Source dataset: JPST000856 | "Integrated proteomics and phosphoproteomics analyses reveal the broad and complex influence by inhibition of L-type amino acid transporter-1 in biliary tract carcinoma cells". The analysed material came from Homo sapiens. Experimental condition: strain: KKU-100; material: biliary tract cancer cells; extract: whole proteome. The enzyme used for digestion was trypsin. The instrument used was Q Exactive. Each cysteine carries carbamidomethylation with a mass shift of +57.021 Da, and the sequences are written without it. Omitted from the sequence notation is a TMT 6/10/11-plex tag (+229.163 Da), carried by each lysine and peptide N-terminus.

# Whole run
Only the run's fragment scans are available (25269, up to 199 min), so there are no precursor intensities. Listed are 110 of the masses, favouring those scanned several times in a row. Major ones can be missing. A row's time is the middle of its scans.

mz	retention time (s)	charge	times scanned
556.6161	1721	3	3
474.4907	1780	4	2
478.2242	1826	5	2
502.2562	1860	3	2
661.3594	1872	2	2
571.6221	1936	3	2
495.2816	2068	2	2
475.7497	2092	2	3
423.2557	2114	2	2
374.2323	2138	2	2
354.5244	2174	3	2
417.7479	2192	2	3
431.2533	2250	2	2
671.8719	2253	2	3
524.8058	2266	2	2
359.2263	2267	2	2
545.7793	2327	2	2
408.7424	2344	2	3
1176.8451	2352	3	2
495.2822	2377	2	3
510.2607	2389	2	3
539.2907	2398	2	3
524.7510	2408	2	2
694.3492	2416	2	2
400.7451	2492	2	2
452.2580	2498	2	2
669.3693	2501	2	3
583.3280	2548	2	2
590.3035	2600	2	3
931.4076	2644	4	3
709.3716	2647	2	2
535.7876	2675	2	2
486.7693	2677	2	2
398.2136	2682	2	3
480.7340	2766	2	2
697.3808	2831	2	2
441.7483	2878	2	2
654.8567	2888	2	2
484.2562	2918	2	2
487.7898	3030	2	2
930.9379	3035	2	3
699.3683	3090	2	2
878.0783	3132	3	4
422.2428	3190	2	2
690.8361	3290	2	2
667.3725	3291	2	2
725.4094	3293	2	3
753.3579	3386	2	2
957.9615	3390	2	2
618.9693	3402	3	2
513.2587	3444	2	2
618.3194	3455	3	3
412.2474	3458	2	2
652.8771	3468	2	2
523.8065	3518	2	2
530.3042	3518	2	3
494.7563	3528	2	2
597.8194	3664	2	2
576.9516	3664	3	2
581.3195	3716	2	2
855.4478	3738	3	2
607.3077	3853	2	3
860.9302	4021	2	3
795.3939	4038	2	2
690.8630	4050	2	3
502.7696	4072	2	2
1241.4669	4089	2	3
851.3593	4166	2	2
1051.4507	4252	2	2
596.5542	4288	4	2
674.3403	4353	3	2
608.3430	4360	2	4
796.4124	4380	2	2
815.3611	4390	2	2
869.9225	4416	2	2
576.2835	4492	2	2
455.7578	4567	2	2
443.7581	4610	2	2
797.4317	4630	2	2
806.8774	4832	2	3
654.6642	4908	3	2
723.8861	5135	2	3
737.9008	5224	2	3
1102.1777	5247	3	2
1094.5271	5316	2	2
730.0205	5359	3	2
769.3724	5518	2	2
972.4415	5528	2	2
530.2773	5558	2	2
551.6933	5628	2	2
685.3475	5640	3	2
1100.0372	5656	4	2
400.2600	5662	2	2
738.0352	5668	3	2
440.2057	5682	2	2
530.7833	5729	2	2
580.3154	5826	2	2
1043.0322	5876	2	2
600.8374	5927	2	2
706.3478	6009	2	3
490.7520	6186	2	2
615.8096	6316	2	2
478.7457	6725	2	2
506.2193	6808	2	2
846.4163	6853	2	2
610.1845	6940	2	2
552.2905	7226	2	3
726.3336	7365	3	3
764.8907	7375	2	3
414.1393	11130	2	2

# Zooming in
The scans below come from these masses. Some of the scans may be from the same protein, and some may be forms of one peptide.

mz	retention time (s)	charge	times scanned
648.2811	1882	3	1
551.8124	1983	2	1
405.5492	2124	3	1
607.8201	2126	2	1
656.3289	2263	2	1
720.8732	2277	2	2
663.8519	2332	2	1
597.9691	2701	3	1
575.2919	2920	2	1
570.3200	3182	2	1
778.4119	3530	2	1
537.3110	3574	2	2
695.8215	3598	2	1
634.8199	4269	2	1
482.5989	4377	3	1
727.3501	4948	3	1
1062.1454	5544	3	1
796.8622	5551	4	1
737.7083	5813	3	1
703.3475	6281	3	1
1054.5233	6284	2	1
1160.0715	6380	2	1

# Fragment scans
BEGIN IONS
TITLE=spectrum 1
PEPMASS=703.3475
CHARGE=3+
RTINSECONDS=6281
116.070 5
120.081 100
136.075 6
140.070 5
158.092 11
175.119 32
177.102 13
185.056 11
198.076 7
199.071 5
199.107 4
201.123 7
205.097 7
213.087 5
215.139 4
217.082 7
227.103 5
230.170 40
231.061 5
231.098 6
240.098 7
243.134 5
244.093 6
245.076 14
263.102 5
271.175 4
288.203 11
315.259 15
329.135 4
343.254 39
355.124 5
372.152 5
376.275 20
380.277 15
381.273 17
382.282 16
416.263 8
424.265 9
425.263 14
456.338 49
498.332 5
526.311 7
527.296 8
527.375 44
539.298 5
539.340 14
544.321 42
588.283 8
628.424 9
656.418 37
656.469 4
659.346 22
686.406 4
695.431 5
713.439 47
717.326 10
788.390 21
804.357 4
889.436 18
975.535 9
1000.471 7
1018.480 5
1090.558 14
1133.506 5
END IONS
Possible peptides:
* LLAEGFDDETEDQQLR 99%
Source protein: AP-4 complex subunit epsilon-1 (AP4E1, Q9UPM8)
Assigned peaks:
- 120.081: imm F
- 158.092: y(1)-NH3
- 175.119: y(1)
- 177.102: int GF-CO
- 205.097: int GF
- 213.087: int ET-H2O
- 217.082: int DE-CO
- 230.170: cleaved tag
- 231.061: int DD
- 231.098: int ET
- 244.093: int DQ
- 245.076: int DE
- 263.102: int FD
- 271.175: y(2)-NH3
- 288.203: y(2)
- 315.259: a(1)
- 343.254: b(1)
- 372.152: int DQQ
- 416.263: y(3)
- 456.338: b(2)
- 526.311: y(4)-H2O
- 527.296: y(4)-NH3
- 527.375: b(3)
- 544.321: y(4)
- 628.424: a(4)
- 656.418: b(4)
- 659.346: y(5)
- 695.431: b(5)-H2O
- 713.439: b(5)
- 788.390: y(6)
- 889.436: y(7)
- 975.535: b(7)
- 1000.471: y(8)-H2O
- 1018.480: y(8)
- 1090.558: b(8)
- 1133.506: y(9)

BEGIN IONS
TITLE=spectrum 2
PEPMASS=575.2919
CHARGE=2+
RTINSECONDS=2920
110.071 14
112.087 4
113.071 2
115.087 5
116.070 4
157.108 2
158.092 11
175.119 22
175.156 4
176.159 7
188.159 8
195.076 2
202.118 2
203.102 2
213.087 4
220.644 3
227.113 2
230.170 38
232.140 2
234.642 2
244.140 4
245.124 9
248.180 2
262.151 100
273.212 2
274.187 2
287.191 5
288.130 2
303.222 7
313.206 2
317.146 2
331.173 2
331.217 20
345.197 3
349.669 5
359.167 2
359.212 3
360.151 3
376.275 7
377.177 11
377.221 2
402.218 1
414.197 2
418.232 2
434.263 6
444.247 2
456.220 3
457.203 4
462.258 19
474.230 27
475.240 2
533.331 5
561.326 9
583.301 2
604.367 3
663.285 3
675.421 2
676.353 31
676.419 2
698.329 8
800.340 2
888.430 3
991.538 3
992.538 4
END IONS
Possible peptides:
* TMVDPN[+0.9840]SR 99%
Source protein: Alpha-parvin (PARVA, Q9NVD7)
Assigned peaks:
- 112.087: imm R-NH3
- 157.108: y(1)-H2O
- 158.092: y(1)-NH3
- 175.119: y(1)
- 213.087: int DP
- 230.170: cleaved tag
- 244.140: y(2)-H2O
- 245.124: y(2)-NH3
- 262.151: y(2)
- 303.222: a(1)
- 331.217: b(1)
- 359.167: y(3)-H2O
- 360.151: y(3)-NH3
- 377.177: y(3)
- 434.263: a(2)
- 444.247: b(2)-H2O
- 456.220: y(4)-H2O
- 457.203: y(4)-NH3
- 462.258: b(2)
- 474.230: y(4)
- 533.331: a(3)
- 561.326: b(3)
- 676.353: b(4)
- 888.430: b(6)

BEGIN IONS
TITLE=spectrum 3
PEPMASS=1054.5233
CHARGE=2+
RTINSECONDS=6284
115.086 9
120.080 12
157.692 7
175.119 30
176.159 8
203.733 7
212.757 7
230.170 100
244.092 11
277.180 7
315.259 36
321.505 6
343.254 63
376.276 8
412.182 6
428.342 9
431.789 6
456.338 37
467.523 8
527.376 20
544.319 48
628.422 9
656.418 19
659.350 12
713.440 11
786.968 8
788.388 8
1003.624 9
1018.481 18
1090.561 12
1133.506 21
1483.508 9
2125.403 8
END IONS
The same neutral mass as scan 1, at another charge and at about the same time. Shared peaks include that scan's b(5), b(8), y(1), y(4), y(5), y(6), y(8) and y(9).
Possible peptides:
* LLAEGFDDETEDQQLR 99%
Source protein: AP-4 complex subunit epsilon-1 (AP4E1, Q9UPM8)
Assigned peaks:
- 120.080: imm F
- 175.119: y(1)
- 230.170: cleaved tag
- 244.092: int DQ
- 315.259: a(1)
- 343.254: b(1)
- 428.342: a(2)
- 456.338: b(2)
- 527.376: b(3)
- 544.319: y(4)
- 628.422: a(4)
- 656.418: b(4)
- 659.350: y(5)
- 713.440: b(5)
- 788.388: y(6)
- 1018.481: y(8)
- 1090.561: b(8)
- 1133.506: y(9)

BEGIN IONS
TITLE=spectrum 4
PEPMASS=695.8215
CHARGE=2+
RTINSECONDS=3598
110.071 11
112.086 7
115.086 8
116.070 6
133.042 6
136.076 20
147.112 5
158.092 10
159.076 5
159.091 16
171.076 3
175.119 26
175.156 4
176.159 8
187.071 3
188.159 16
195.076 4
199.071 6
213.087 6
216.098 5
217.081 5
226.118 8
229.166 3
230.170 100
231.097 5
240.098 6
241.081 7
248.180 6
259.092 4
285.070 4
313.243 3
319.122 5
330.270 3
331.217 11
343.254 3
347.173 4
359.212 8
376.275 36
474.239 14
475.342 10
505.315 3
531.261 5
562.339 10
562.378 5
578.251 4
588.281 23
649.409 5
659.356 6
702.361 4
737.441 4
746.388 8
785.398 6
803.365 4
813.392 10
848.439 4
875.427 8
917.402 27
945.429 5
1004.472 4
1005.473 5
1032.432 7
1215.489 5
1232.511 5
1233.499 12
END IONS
Possible peptides:
* EDGGPQCWGR 99%
Source protein: Protein FAM98C (FAM98C, Q17RN3)
Assigned peaks:
- 112.086: imm R-NH3
- 133.042: imm C(cam)
- 158.092: y(1)-NH3
- 159.091: imm W
- 175.119: y(1)
- 230.170: cleaved tag
- 331.217: a(1)
- 359.212: b(1)
- 474.239: b(2)
- 531.261: b(3)
- 578.251: y(4)
- 588.281: b(4)
- 785.398: a(6)
- 803.365: y(6)
- 813.392: b(6)
- 917.402: y(8)
- 1032.432: y(9)

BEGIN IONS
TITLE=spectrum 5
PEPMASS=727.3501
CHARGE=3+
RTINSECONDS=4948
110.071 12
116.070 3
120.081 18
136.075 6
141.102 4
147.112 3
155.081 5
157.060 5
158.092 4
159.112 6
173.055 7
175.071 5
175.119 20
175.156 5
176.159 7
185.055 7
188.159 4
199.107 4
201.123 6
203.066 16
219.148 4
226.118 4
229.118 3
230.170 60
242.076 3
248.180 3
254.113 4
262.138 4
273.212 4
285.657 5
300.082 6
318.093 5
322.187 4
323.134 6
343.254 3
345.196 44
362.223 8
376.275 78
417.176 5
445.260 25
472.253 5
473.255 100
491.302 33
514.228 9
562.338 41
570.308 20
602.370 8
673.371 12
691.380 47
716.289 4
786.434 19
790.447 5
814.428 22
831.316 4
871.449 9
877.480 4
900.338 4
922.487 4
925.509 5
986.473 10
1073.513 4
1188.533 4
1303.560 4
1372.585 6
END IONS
Possible peptides:
* DQPPFGDSDDSVEADK 99%
Source protein: Mediator of DNA damage checkpoint protein 1 (MDC1, Q14676)
Assigned peaks:
- 120.081: imm F
- 173.055: int GD
- 175.071: int DS-CO
- 185.055: int DS-H2O
- 201.123: int VE-CO
- 203.066: int DS
- 226.118: int QP
- 229.118: int VE
- 230.170: cleaved tag
- 300.082: int DSD-H2O
- 318.093: int DSD
- 345.196: b(1)
- 376.275: y(1)
- 417.176: int PFGD
- 445.260: a(2)
- 473.255: b(2)
- 491.302: y(2)
- 514.228: int PPFGD
- 562.338: y(3)
- 570.308: b(3)
- 673.371: y(4)-H2O
- 691.380: y(4)
- 786.434: a(5)
- 790.447: y(5)
- 814.428: b(5)
- 871.449: b(6)
- 877.480: y(6)
- 986.473: b(7)
- 1073.513: b(8)
- 1188.533: b(9)
- 1303.560: b(10)
- 1372.585: b(11)-H2O

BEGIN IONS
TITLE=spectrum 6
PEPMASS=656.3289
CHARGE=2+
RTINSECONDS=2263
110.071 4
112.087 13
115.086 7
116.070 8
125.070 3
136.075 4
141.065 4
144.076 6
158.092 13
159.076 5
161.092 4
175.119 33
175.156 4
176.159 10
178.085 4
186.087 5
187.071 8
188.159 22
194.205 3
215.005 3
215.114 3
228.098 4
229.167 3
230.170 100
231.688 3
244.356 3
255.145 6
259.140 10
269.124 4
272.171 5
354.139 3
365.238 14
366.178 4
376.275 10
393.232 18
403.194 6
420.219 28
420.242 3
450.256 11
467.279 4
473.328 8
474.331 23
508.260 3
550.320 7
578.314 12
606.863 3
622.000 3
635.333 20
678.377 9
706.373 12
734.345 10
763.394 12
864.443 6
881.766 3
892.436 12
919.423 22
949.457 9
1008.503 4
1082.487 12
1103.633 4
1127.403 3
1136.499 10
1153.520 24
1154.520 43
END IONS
Possible peptides:
* YGQGAGEGSTR 99%
Source protein: 182 kDa tankyrase-1-binding protein (TNKS1BP1, Q9C0C2)
Assigned peaks:
- 112.087: imm R-NH3
- 136.075: imm Y
- 158.092: y(1)-NH3
- 175.119: y(1)
- 186.087: int GAG
- 230.170: cleaved tag
- 259.140: y(2)-NH3
- 365.238: a(1)
- 393.232: b(1)
- 403.194: y(4)-NH3
- 420.219: y(4)
- 450.256: b(2)
- 550.320: a(3)
- 578.314: b(3)
- 635.333: b(4)
- 678.377: a(5)
- 706.373: b(5)
- 734.345: y(8)
- 763.394: b(6)
- 864.443: a(7)
- 892.436: b(7)
- 919.423: y(10)
- 949.457: b(8)

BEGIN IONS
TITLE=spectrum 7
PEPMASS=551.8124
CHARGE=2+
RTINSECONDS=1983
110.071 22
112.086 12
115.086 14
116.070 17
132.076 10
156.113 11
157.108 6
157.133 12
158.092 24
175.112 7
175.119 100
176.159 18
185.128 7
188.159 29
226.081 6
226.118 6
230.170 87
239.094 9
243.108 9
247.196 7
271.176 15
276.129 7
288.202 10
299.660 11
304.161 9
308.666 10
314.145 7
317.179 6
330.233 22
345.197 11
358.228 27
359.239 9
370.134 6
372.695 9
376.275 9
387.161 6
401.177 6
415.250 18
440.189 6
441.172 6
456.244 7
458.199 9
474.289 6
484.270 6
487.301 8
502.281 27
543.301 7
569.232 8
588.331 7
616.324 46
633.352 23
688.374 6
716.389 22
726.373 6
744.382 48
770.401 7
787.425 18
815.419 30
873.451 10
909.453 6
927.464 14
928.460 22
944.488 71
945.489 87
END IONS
Possible peptides:
* QGSNQAIR 99%
Source protein: Tricarboxylate transport protein, mitochondrial (SLC25A1, P53007)
Assigned peaks:
- 112.086: imm R-NH3
- 157.108: y(1)-H2O
- 158.092: y(1)-NH3
- 175.119: y(1)
- 230.170: cleaved tag
- 271.176: y(2)-NH3
- 288.202: y(2)
- 314.145: int NQA
- 330.233: a(1)
- 358.228: b(1)
- 359.239: y(3)
- 387.161: int GSNQ
- 401.177: int SNQA
- 415.250: b(2)
- 474.289: a(3)
- 484.270: b(3)-H2O
- 487.301: y(4)
- 502.281: b(3)
- 543.301: precursor-NH3(2+)
- 588.331: a(4)
- 616.324: b(4)
- 688.374: y(6)
- 716.389: a(5)
- 726.373: b(5)-H2O
- 744.382: b(5)
- 787.425: a(6)
- 815.419: b(6)

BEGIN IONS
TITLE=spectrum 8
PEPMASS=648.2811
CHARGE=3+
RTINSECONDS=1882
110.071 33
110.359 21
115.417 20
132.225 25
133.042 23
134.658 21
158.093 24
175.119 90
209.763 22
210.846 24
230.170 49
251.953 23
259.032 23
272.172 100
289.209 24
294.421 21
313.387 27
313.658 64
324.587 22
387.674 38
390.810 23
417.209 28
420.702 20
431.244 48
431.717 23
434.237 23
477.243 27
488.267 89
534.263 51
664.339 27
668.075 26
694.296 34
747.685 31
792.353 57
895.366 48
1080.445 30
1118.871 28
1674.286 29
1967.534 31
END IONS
Possible peptides:
* GSGGCSGAGGASNCGTGSGR 90%
Source protein: Signal peptidase complex subunit 2 (SPCS2, Q15005)
Assigned peaks:
- 133.042: imm C(cam)
- 158.093: y(1)-NH3
- 175.119: y(1)
- 230.170: cleaved tag
- 431.244: b(3)
- 477.243: y(5)
- 488.267: b(4)
- 534.263: y(6)
- 694.296: y(7)
- 792.353: b(7)
- 895.366: y(9)
- 1080.445: y(12)

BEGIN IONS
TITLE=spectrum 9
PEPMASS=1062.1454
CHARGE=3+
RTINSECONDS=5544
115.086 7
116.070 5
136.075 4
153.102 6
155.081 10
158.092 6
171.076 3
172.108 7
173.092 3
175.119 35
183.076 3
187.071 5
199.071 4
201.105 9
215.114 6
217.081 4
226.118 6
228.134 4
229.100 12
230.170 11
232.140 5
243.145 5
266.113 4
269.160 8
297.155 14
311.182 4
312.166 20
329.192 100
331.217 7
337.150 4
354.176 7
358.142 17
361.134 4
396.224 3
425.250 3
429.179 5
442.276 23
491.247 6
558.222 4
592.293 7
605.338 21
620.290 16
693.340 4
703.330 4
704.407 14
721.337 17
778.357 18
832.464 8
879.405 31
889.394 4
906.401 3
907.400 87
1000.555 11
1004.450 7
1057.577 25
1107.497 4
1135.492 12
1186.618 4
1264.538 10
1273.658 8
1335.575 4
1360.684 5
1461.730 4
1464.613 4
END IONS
Possible peptides:
* TCETGEPMEAESGDTSSEGPAQVYLPGR 99%
Source protein: Glutamate-rich WD repeat-containing protein 1 (GRWD1, Q9BQ67)
Assigned peaks:
- 136.075: imm Y
- 155.081: int GP
- 158.092: y(1)-NH3
- 175.119: y(1)
- 187.071: int GE
- 199.071: int ES-H2O
- 201.105: int PM-CO
- 215.114: y(2)-NH3
- 217.081: int ES
- 226.118: int GPA
- 228.134: int QV
- 229.100: int PM
- 230.170: cleaved tag
- 232.140: y(2)
- 297.155: int PAQ
- 311.182: y(3)-H2O
- 312.166: y(3)-NH3
- 329.192: y(3)
- 331.217: b(1)
- 354.176: int GPAQ
- 358.142: int EPM
- 361.134: int SGDT
- 396.224: int PAQV
- 425.250: y(4)-NH3
- 429.179: int PMEA
- 442.276: y(4)
- 491.247: b(2)
- 558.222: int PMEAE
- 592.293: a(3)
- 605.338: y(5)
- 620.290: b(3)
- 693.340: a(4)
- 703.330: b(4)-H2O
- 704.407: y(6)
- 721.337: b(4)
- 778.357: b(5)
- 832.464: y(7)
- 879.405: a(6)
- 889.394: b(6)-H2O
- 907.400: b(6)
- 1000.555: y(9)
- 1004.450: b(7)
- 1057.577: y(10)
- 1107.497: a(8)
- 1135.492: b(8)
- 1186.618: y(11)
- 1264.538: b(9)
- 1273.658: y(12)
- 1335.575: b(10)
- 1360.684: y(13)
- 1461.730: y(14)
- 1464.613: b(11)

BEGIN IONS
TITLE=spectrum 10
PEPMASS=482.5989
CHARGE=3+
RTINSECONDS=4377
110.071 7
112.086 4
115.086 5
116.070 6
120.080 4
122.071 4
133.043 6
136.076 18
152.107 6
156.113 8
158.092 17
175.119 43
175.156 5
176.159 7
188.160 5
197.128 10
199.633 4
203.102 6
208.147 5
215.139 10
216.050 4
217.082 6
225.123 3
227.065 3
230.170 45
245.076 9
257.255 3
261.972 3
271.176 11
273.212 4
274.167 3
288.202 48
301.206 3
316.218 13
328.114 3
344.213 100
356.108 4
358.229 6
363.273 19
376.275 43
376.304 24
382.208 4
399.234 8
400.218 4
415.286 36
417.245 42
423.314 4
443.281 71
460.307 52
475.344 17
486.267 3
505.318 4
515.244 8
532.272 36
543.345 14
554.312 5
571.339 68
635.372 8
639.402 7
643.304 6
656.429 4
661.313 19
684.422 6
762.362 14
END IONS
Possible peptides:
* NVQLTEN[+0.9840]EIR 99%
Source protein: Serine/threonine-protein phosphatase PP1-alpha catalytic subunit (PPP1CA, P62136)
Assigned peaks:
- 112.086: imm R-NH3
- 158.092: y(1)-NH3
- 175.119: y(1)
- 197.128: int LT-H2O
- 215.139: int LT
- 217.082: int EN[+0.9840]-CO
- 227.065: int EN[+0.9840]-H2O
- 230.170: cleaved tag
- 245.076: int EN[+0.9840]
- 271.176: y(2)-NH3
- 288.202: y(2)
- 316.218: a(1)
- 344.213: b(1)
- 399.234: y(3)-H2O
- 400.218: y(3)-NH3
- 415.286: a(2)
- 417.245: y(3)
- 443.281: b(2)
- 515.244: y(4)-NH3
- 532.272: y(4)
- 543.345: a(3)
- 554.312: b(3)-NH3
- 571.339: b(3)
- 643.304: y(5)-H2O
- 656.429: a(4)
- 661.313: y(5)
- 684.422: b(4)
- 762.362: y(6)

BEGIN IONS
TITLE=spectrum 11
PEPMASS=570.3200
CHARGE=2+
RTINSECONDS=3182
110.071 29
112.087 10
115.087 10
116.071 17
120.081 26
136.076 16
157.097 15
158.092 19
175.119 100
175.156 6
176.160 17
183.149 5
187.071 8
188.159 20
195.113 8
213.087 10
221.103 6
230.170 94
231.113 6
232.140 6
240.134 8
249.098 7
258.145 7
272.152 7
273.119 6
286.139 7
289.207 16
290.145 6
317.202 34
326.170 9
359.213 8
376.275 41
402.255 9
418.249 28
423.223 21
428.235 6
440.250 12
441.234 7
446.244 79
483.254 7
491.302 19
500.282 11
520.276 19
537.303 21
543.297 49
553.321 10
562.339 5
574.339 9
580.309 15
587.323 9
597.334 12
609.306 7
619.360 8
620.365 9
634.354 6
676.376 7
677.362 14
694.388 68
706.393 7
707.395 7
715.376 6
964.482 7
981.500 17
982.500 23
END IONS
Possible peptides:
* SEPPPLDR 90%
Source protein: Large ribosomal subunit protein mL37 (MRPL37, Q9BZE1)
Assigned peaks:
- 112.087: imm R-NH3
- 158.092: y(1)-NH3
- 175.119: y(1)
- 195.113: int PP
- 230.170: cleaved tag
- 273.119: y(2)-NH3
- 289.207: a(1)
- 290.145: y(2)
- 317.202: b(1)
- 326.170: int PLD
- 418.249: a(2)
- 423.223: int PPLD
- 428.235: b(2)-H2O
- 446.244: b(2)
- 483.254: y(4)-NH3
- 500.282: y(4)
- 520.276: int PPPLD
- 543.297: b(3)
- 580.309: y(5)-NH3
- 597.334: y(5)
- 676.376: y(6)-H2O
- 677.362: y(6)-NH3
- 694.388: y(6)

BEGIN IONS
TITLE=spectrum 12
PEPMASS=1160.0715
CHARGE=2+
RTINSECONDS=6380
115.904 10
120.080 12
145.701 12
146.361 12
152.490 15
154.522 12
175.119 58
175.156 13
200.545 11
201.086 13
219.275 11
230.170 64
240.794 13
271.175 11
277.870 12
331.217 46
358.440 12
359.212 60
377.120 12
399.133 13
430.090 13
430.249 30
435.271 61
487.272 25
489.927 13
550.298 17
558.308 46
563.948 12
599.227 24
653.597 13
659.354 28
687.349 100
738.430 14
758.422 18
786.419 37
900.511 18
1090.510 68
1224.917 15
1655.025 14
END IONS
Possible peptides:
* EAGAEVLSAGDGPGAEEDFLR 99%
Source protein: Protein FAM98C (FAM98C, Q17RN3)
Assigned peaks:
- 120.080: imm F
- 175.119: y(1)
- 201.086: int AE
- 230.170: cleaved tag
- 271.175: y(2)-NH3
- 331.217: a(1)
- 359.212: b(1)
- 430.249: b(2)
- 435.271: y(3)
- 487.272: b(3)
- 550.298: y(4)
- 558.308: b(4)
- 599.227: int PGAEED
- 659.354: a(5)
- 687.349: b(5)
- 758.422: a(6)
- 786.419: b(6)
- 1090.510: y(10)

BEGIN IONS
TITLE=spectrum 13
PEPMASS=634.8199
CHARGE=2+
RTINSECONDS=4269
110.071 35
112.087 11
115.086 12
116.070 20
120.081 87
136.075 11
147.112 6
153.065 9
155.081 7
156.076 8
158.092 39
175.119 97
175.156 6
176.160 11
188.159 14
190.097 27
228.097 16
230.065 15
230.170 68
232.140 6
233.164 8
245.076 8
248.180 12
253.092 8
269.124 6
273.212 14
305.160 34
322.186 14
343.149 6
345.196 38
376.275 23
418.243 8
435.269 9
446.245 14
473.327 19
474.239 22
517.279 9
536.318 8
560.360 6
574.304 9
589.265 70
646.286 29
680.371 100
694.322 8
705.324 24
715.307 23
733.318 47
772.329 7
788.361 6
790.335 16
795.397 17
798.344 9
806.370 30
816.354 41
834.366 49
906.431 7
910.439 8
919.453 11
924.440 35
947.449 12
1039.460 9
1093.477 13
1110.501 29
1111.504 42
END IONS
Possible peptides:
* DEDGSTLFR 99%
Source protein: 182 kDa tankyrase-1-binding protein (TNKS1BP1, Q9C0C2)
Assigned peaks:
- 112.087: imm R-NH3
- 120.081: imm F
- 158.092: y(1)-NH3
- 175.119: y(1)
- 230.170: cleaved tag
- 245.076: int ED
- 305.160: y(2)-NH3
- 322.186: y(2)
- 345.196: b(1)
- 418.243: y(3)-NH3
- 435.269: y(3)
- 446.245: a(2)
- 474.239: b(2)
- 536.318: y(4)
- 589.265: b(3)
- 646.286: b(4)
- 680.371: y(6)
- 705.324: a(5)
- 715.307: b(5)-H2O
- 733.318: b(5)
- 795.397: y(7)
- 806.370: a(6)
- 816.354: b(6)-H2O
- 834.366: b(6)
- 906.431: y(8)-H2O
- 919.453: a(7)
- 924.440: y(8)
- 947.449: b(7)

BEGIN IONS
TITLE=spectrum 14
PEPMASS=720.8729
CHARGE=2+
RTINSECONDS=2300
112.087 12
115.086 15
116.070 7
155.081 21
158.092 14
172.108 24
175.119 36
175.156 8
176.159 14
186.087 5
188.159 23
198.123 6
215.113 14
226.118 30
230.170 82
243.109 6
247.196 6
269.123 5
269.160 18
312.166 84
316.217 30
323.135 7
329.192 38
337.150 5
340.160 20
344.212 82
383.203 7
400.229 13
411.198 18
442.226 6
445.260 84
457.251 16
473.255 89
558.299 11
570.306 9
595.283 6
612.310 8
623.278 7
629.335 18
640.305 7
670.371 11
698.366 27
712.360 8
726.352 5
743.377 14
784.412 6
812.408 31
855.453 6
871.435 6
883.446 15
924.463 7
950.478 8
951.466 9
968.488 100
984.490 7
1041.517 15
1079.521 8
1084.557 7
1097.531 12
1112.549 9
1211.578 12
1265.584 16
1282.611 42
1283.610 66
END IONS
Possible peptides:
* NEPQNATGAPGR 99%
Source protein: Ras-related protein Rab-5C (RAB5C, P51148)
Assigned peaks:
- 112.087: imm R-NH3
- 155.081: int PG
- 158.092: y(1)-NH3
- 175.119: y(1)
- 186.087: int NA
- 198.123: int PQ-CO
- 215.113: y(2)-NH3
- 226.118: int PQ
- 230.170: cleaved tag
- 243.109: int QN
- 312.166: y(3)-NH3
- 316.217: a(1)
- 329.192: y(3)
- 340.160: int PQN
- 344.212: b(1)
- 383.203: y(4)-NH3
- 400.229: y(4)
- 411.198: int PQNA
- 445.260: a(2)
- 457.251: y(5)
- 473.255: b(2)
- 558.299: y(6)
- 570.306: b(3)
- 612.310: y(7)-NH3
- 629.335: y(7)
- 670.371: a(4)
- 698.366: b(4)
- 712.360: precursor-NH3(2+)
- 726.352: y(8)-NH3
- 743.377: y(8)
- 784.412: a(5)
- 812.408: b(5)
- 855.453: a(6)
- 871.435: y(9)
- 883.446: b(6)
- 950.478: y(10)-H2O
- 951.466: y(10)-NH3
- 968.488: y(10)
- 984.490: b(7)
- 1041.517: b(8)
- 1079.521: y(11)-H2O
- 1084.557: a(9)
- 1097.531: y(11)
- 1112.549: b(9)

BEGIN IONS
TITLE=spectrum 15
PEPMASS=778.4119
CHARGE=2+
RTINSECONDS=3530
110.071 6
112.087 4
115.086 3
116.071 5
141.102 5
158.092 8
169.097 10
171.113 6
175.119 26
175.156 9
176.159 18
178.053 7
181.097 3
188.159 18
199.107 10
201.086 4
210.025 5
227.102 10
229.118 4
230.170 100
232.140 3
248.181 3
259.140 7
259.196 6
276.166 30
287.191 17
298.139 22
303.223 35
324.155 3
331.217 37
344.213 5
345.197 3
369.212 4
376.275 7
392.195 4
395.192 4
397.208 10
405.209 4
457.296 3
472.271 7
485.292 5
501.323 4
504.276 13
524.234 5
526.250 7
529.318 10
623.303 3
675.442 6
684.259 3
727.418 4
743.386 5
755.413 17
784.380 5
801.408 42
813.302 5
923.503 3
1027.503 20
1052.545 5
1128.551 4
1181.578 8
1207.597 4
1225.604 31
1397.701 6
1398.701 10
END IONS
Possible peptides:
* TPTPEPAEVETR 99%
Source protein: Nuclear receptor-binding protein (NRBP1, Q9UHY1)
Assigned peaks:
- 112.087: imm R-NH3
- 141.102: int PA-CO
- 158.092: y(1)-NH3
- 169.097: int PA
- 171.113: int PT-CO
- 175.119: y(1)
- 181.097: int PT-H2O
- 199.107: int PT
- 201.086: int AE
- 227.102: int PE
- 229.118: int EV
- 230.170: cleaved tag
- 259.140: y(2)-NH3
- 276.166: y(2)
- 298.139: int EPA
- 303.223: a(1)
- 324.155: int PEP
- 331.217: b(1)
- 395.192: int PEPA
- 397.208: int PAEV
- 405.209: y(3)
- 501.323: a(3)
- 504.276: y(4)
- 524.234: int PEPAE
- 526.250: int PAEVE
- 529.318: b(3)
- 623.303: int PEPAEV
- 727.418: a(5)
- 755.413: b(5)
- 784.380: y(7)-NH3
- 801.408: y(7)
- 923.503: b(7)
- 1027.503: y(9)
- 1052.545: b(8)
- 1128.551: y(10)
- 1207.597: y(11)-H2O
- 1225.604: y(11)

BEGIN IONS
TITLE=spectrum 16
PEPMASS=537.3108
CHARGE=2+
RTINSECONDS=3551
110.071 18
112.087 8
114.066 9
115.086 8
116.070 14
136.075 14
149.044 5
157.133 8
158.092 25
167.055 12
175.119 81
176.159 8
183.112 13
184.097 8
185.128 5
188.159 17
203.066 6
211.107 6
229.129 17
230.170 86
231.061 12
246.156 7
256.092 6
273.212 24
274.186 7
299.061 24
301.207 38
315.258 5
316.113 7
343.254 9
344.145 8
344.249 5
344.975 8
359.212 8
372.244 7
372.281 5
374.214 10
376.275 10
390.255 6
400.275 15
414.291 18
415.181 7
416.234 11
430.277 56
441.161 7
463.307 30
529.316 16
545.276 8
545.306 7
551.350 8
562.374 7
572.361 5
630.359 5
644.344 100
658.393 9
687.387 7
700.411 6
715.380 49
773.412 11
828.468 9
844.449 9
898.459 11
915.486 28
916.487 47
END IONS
Possible peptides:
* AVEDAIAR 99%
Source protein: Zinc finger CCCH domain-containing protein 18 (ZC3H18, Q86VM9)
Assigned peaks:
- 112.087: imm R-NH3
- 157.133: int AI-CO
- 158.092: y(1)-NH3
- 175.119: y(1)
- 185.128: int AI
- 229.129: y(2)-NH3
- 230.170: cleaved tag
- 246.156: y(2)
- 273.212: a(1)
- 301.207: b(1)
- 316.113: int EDA
- 344.145: int VED
- 372.281: a(2)
- 400.275: b(2)
- 415.181: int VEDA
- 430.277: y(4)
- 529.316: b(3)
- 545.306: y(5)
- 644.344: b(4)
- 687.387: a(5)
- 715.380: b(5)
- 773.412: y(7)
- 828.468: b(6)

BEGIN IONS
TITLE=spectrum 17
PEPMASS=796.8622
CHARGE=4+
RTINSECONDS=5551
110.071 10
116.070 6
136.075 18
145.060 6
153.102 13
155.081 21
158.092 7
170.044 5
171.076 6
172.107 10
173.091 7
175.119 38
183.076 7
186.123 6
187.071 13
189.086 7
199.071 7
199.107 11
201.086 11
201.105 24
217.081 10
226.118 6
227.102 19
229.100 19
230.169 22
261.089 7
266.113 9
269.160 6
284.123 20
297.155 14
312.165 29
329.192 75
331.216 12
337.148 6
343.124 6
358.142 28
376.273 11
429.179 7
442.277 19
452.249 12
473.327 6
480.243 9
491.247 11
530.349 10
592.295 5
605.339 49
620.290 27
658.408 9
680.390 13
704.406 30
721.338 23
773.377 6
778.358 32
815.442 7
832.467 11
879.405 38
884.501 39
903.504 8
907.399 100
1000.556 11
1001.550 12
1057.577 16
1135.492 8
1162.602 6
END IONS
The same neutral mass as scan 9, at another charge and at about the same time. Recurring here: that scan's y(1), y(3), y(4), y(5), y(6), y(7), y(9) and y(10).
Possible peptides:
* TCETGEPMEAESGDTSSEGPAQVYLPGR 99%
Source protein: Glutamate-rich WD repeat-containing protein 1 (GRWD1, Q9BQ67)
Assigned peaks:
- 136.075: imm Y
- 145.060: int SG
- 155.081: int GP
- 158.092: y(1)-NH3
- 171.076: int TS-H2O
- 173.091: int EA-CO
- 175.119: y(1)
- 183.076: int EA-H2O
- 187.071: int GE
- 189.086: int TS
- 199.071: int ES-H2O
- 199.107: int EP-CO
- 201.086: int EA
- 201.105: int PM-CO
- 217.081: int ES
- 226.118: int GPA
- 227.102: int EP
- 229.100: int PM
- 230.169: cleaved tag
- 261.089: int ME
- 266.113: int GEP-H2O
- 284.123: int GEP
- 297.155: int PAQ
- 312.165: y(3)-NH3
- 329.192: y(3)
- 331.216: b(1)
- 358.142: int EPM
- 429.179: int PMEA
- 442.277: y(4)
- 491.247: b(2)
- 592.295: a(3)
- 605.339: y(5)
- 620.290: b(3)
- 704.406: y(6)
- 721.338: b(4)
- 778.358: b(5)
- 815.442: y(7)-NH3
- 832.467: y(7)
- 879.405: a(6)
- 903.504: y(8)
- 907.399: b(6)
- 1000.556: y(9)
- 1057.577: y(10)
- 1135.492: b(8)

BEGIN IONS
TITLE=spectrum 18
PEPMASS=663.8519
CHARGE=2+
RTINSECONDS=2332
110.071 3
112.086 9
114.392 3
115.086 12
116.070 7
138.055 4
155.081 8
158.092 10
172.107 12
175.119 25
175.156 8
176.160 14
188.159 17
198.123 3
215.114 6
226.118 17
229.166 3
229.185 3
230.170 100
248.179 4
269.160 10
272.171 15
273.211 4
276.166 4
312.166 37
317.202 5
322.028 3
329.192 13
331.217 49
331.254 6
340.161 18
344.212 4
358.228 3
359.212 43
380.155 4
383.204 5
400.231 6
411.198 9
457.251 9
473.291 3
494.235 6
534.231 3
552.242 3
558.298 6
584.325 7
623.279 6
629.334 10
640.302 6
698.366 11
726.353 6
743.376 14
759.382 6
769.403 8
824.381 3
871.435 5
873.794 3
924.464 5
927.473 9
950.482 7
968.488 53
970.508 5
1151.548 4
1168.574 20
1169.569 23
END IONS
Compared with scan 14, the neutral mass is about 114.04 Da lighter. Shared peaks include that scan's y(3), y(4), y(5), y(6), y(7), y(8), y(9) and y(10). Moved by the same mass: that scan's b(2) to 359.212 (b(1) here), b(4) to 584.325 (b(3) here), b(5) to 698.366 (b(4) here), b(6) to 769.403 (b(5) here), b(8) to 927.473 (b(7) here).
Possible peptides:
* EPQNATGAPGR 99%
Source protein: Ras-related protein Rab-5C (RAB5C, P51148)
Assigned peaks:
- 112.086: imm R-NH3
- 155.081: int PG
- 158.092: y(1)-NH3
- 175.119: y(1)
- 198.123: int PQ-CO
- 215.114: y(2)-NH3
- 226.118: int PQ
- 230.170: cleaved tag
- 312.166: y(3)-NH3
- 329.192: y(3)
- 331.217: a(1)
- 340.161: int PQN
- 359.212: b(1)
- 383.204: y(4)-NH3
- 400.231: y(4)
- 411.198: int PQNA
- 457.251: y(5)
- 558.298: y(6)
- 584.325: b(3)
- 629.334: y(7)
- 698.366: b(4)
- 726.353: y(8)-NH3
- 743.376: y(8)
- 769.403: b(5)
- 871.435: y(9)
- 927.473: b(7)
- 950.482: y(10)-H2O
- 968.488: y(10)

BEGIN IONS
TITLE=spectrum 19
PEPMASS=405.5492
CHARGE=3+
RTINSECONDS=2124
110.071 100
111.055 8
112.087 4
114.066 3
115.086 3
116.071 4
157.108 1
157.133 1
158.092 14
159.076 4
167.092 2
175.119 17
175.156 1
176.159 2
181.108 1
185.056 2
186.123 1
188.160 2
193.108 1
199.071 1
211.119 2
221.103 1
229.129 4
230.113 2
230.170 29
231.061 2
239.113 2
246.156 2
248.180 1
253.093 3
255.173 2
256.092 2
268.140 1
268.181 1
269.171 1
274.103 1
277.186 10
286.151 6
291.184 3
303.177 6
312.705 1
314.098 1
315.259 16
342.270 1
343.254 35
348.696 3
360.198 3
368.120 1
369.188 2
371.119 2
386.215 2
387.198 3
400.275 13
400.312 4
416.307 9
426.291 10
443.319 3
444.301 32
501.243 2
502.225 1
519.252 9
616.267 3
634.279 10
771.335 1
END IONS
Possible peptides:
* LTHDDTGAR 99%
Source protein: Presequence protease, mitochondrial (PITRM1, Q5JRX3)
Assigned peaks:
- 110.071: imm H
- 112.087: imm R-NH3
- 157.108: y(1)-H2O
- 158.092: y(1)-NH3
- 159.076: int TG
- 175.119: y(1)
- 211.119: int TH-CO
- 221.103: int TH-H2O
- 229.129: y(2)-NH3
- 230.113: int TGA
- 230.170: cleaved tag
- 231.061: int DD
- 239.113: int TH
- 246.156: y(2)
- 253.093: int HD
- 256.092: int DTG-H2O
- 274.103: int DTG
- 286.151: y(3)-NH3
- 291.184: b(3)(2+)
- 303.177: y(3)
- 315.259: a(1)
- 343.254: b(1)
- 348.696: b(4)(2+)
- 368.120: int HDD
- 386.215: y(4)-H2O
- 387.198: y(4)-NH3
- 416.307: a(2)
- 426.291: b(2)-H2O
- 444.301: b(2)
- 501.243: y(5)-H2O
- 502.225: y(5)-NH3
- 519.252: y(5)
- 616.267: y(6)-H2O
- 634.279: y(6)
- 771.335: y(7)

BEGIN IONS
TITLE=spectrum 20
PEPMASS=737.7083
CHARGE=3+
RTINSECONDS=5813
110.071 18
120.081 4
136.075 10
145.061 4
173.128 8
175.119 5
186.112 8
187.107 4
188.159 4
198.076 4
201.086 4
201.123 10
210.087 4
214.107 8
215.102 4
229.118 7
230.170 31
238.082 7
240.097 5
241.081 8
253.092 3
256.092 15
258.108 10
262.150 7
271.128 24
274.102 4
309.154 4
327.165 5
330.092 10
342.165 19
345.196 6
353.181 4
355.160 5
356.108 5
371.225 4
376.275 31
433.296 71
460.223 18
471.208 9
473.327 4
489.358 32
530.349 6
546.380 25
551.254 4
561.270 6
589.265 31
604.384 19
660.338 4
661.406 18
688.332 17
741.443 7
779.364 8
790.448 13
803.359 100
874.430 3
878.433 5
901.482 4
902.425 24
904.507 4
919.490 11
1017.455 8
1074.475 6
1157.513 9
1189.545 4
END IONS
Possible peptides: unidentified

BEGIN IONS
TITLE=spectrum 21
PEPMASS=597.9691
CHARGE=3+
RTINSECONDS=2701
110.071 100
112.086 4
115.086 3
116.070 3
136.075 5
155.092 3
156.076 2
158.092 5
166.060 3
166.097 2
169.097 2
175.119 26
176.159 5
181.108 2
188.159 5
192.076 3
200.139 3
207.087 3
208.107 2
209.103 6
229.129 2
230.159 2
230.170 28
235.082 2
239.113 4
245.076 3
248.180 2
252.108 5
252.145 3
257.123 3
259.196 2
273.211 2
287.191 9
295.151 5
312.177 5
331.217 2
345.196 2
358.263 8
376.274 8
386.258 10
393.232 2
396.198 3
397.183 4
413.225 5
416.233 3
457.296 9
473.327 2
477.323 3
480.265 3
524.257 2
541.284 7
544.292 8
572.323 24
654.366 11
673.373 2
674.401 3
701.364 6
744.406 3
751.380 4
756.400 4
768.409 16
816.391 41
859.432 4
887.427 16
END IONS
Possible peptides:
* GVADEDAHNIQTHR 99%
Source protein: G1/S-specific cyclin-E1 (CCNE1, P24864)
Assigned peaks:
- 110.071: imm H
- 112.086: imm R-NH3
- 158.092: y(1)-NH3
- 175.119: y(1)
- 181.108: int AH-CO
- 209.103: int AH
- 230.170: cleaved tag
- 239.113: int TH
- 245.076: int DE
- 252.108: int HN
- 259.196: a(1)
- 287.191: b(1)
- 295.151: y(2)-NH3
- 312.177: y(2)
- 358.263: a(2)
- 386.258: b(2)
- 396.198: y(3)-NH3
- 413.225: y(3)
- 457.296: b(3)
- 524.257: y(4)-NH3
- 541.284: y(4)
- 572.323: b(4)
- 654.366: y(5)
- 673.373: a(5)
- 701.364: b(5)
- 751.380: y(6)-NH3
- 768.409: y(6)
- 816.391: b(6)
- 859.432: a(7)
- 887.427: b(7)

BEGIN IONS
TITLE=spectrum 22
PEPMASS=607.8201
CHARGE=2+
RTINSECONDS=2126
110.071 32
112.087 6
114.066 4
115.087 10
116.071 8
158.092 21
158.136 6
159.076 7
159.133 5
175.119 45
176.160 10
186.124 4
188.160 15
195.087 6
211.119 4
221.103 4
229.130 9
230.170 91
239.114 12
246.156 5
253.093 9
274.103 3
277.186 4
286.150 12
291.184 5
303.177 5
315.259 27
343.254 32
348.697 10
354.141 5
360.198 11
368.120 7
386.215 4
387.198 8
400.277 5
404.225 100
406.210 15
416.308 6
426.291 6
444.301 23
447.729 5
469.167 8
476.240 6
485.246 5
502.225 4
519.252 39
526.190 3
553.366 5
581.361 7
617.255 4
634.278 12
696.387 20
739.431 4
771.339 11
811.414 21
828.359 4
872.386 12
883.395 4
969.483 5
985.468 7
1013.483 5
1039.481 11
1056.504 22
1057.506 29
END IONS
Same neutral mass as scan 19, at another charge and at about the same time. The peaks in common include that scan's b(2), b(4)(2+), y(1), y(2), y(3), y(5), y(6) and y(7).
Possible peptides:
* LTHDDTGAR 99%
Source protein: Presequence protease, mitochondrial (PITRM1, Q5JRX3)
Assigned peaks:
- 110.071: imm H
- 112.087: imm R-NH3
- 158.092: y(1)-NH3
- 159.076: int TG
- 175.119: y(1)
- 211.119: int TH-CO
- 221.103: int TH-H2O
- 229.130: y(2)-NH3
- 230.170: cleaved tag
- 239.114: int TH
- 246.156: y(2)
- 253.093: int HD
- 274.103: int DTG
- 286.150: y(3)-NH3
- 303.177: y(3)
- 315.259: a(1)
- 343.254: b(1)
- 348.697: b(4)(2+)
- 354.141: int THD
- 368.120: int HDD
- 386.215: y(4)-H2O
- 387.198: y(4)-NH3
- 404.225: y(4)
- 406.210: b(5)(2+)
- 416.308: a(2)
- 426.291: b(2)-H2O
- 444.301: b(2)
- 447.729: b(6)-H2O(2+)
- 469.167: int THDD
- 476.240: b(7)-H2O(2+)
- 485.246: b(7)(2+)
- 502.225: y(5)-NH3
- 519.252: y(5)
- 553.366: a(3)
- 581.361: b(3)
- 617.255: y(6)-NH3
- 634.278: y(6)
- 696.387: b(4)
- 771.339: y(7)
- 811.414: b(5)
- 872.386: y(8)
- 969.483: b(7)

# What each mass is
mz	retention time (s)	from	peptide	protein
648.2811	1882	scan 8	GSGGCSGAGGASNCGTGSGR	SPCS2
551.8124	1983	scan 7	QGSNQAIR	SLC25A1
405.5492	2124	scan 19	LTHDDTGAR	PITRM1
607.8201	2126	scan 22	LTHDDTGAR	PITRM1
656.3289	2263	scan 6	YGQGAGEGSTR	TNKS1BP1
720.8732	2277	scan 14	NEPQNATGAPGR	RAB5C
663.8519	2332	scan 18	EPQNATGAPGR	RAB5C
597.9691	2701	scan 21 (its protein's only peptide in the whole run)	GVADEDAHNIQTHR	CCNE1 (rests on one peptide)
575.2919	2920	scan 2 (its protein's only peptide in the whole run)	TMVDPN[+0.9840]SR	PARVA (rests on one peptide)
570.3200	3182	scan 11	SEPPPLDR	MRPL37
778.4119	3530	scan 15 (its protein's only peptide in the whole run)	TPTPEPAEVETR	NRBP1 (rests on one peptide)
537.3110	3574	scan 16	AVEDAIAR	ZC3H18
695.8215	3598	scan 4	EDGGPQCWGR	FAM98C
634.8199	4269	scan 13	DEDGSTLFR	TNKS1BP1
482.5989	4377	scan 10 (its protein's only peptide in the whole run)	NVQLTEN[+0.9840]EIR	PPP1CA (rests on one peptide)
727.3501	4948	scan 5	DQPPFGDSDDSVEADK	MDC1
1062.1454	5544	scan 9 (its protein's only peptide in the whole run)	TCETGEPMEAESGDTSSEGPAQVYLPGR	GRWD1 (rests on one peptide)
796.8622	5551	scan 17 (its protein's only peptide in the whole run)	TCETGEPMEAESGDTSSEGPAQVYLPGR	GRWD1 (rests on one peptide)
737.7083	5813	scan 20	unknown	-
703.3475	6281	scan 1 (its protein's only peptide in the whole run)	LLAEGFDDETEDQQLR	AP4E1 (rests on one peptide)
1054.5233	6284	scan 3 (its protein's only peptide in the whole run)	LLAEGFDDETEDQQLR	AP4E1 (rests on one peptide)
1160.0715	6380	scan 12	EAGAEVLSAGDGPGAEEDFLR	FAM98C

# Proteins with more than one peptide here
- Scans 4 and 12: 2 peptides of Protein FAM98C (FAM98C, Q17RN3). These scans cover residues 61-81 and 334-343 of its 349 residues.
- Scans 6 and 13: 2 peptides of 182 kDa tankyrase-1-binding protein (TNKS1BP1, Q9C0C2). These scans cover residues 210-218 and 778-788 of its 1729 residues.
- Scans 14 and 18: 2 peptides of Ras-related protein Rab-5C (RAB5C, P51148). These scans cover residues 185-196 of its 216 residues.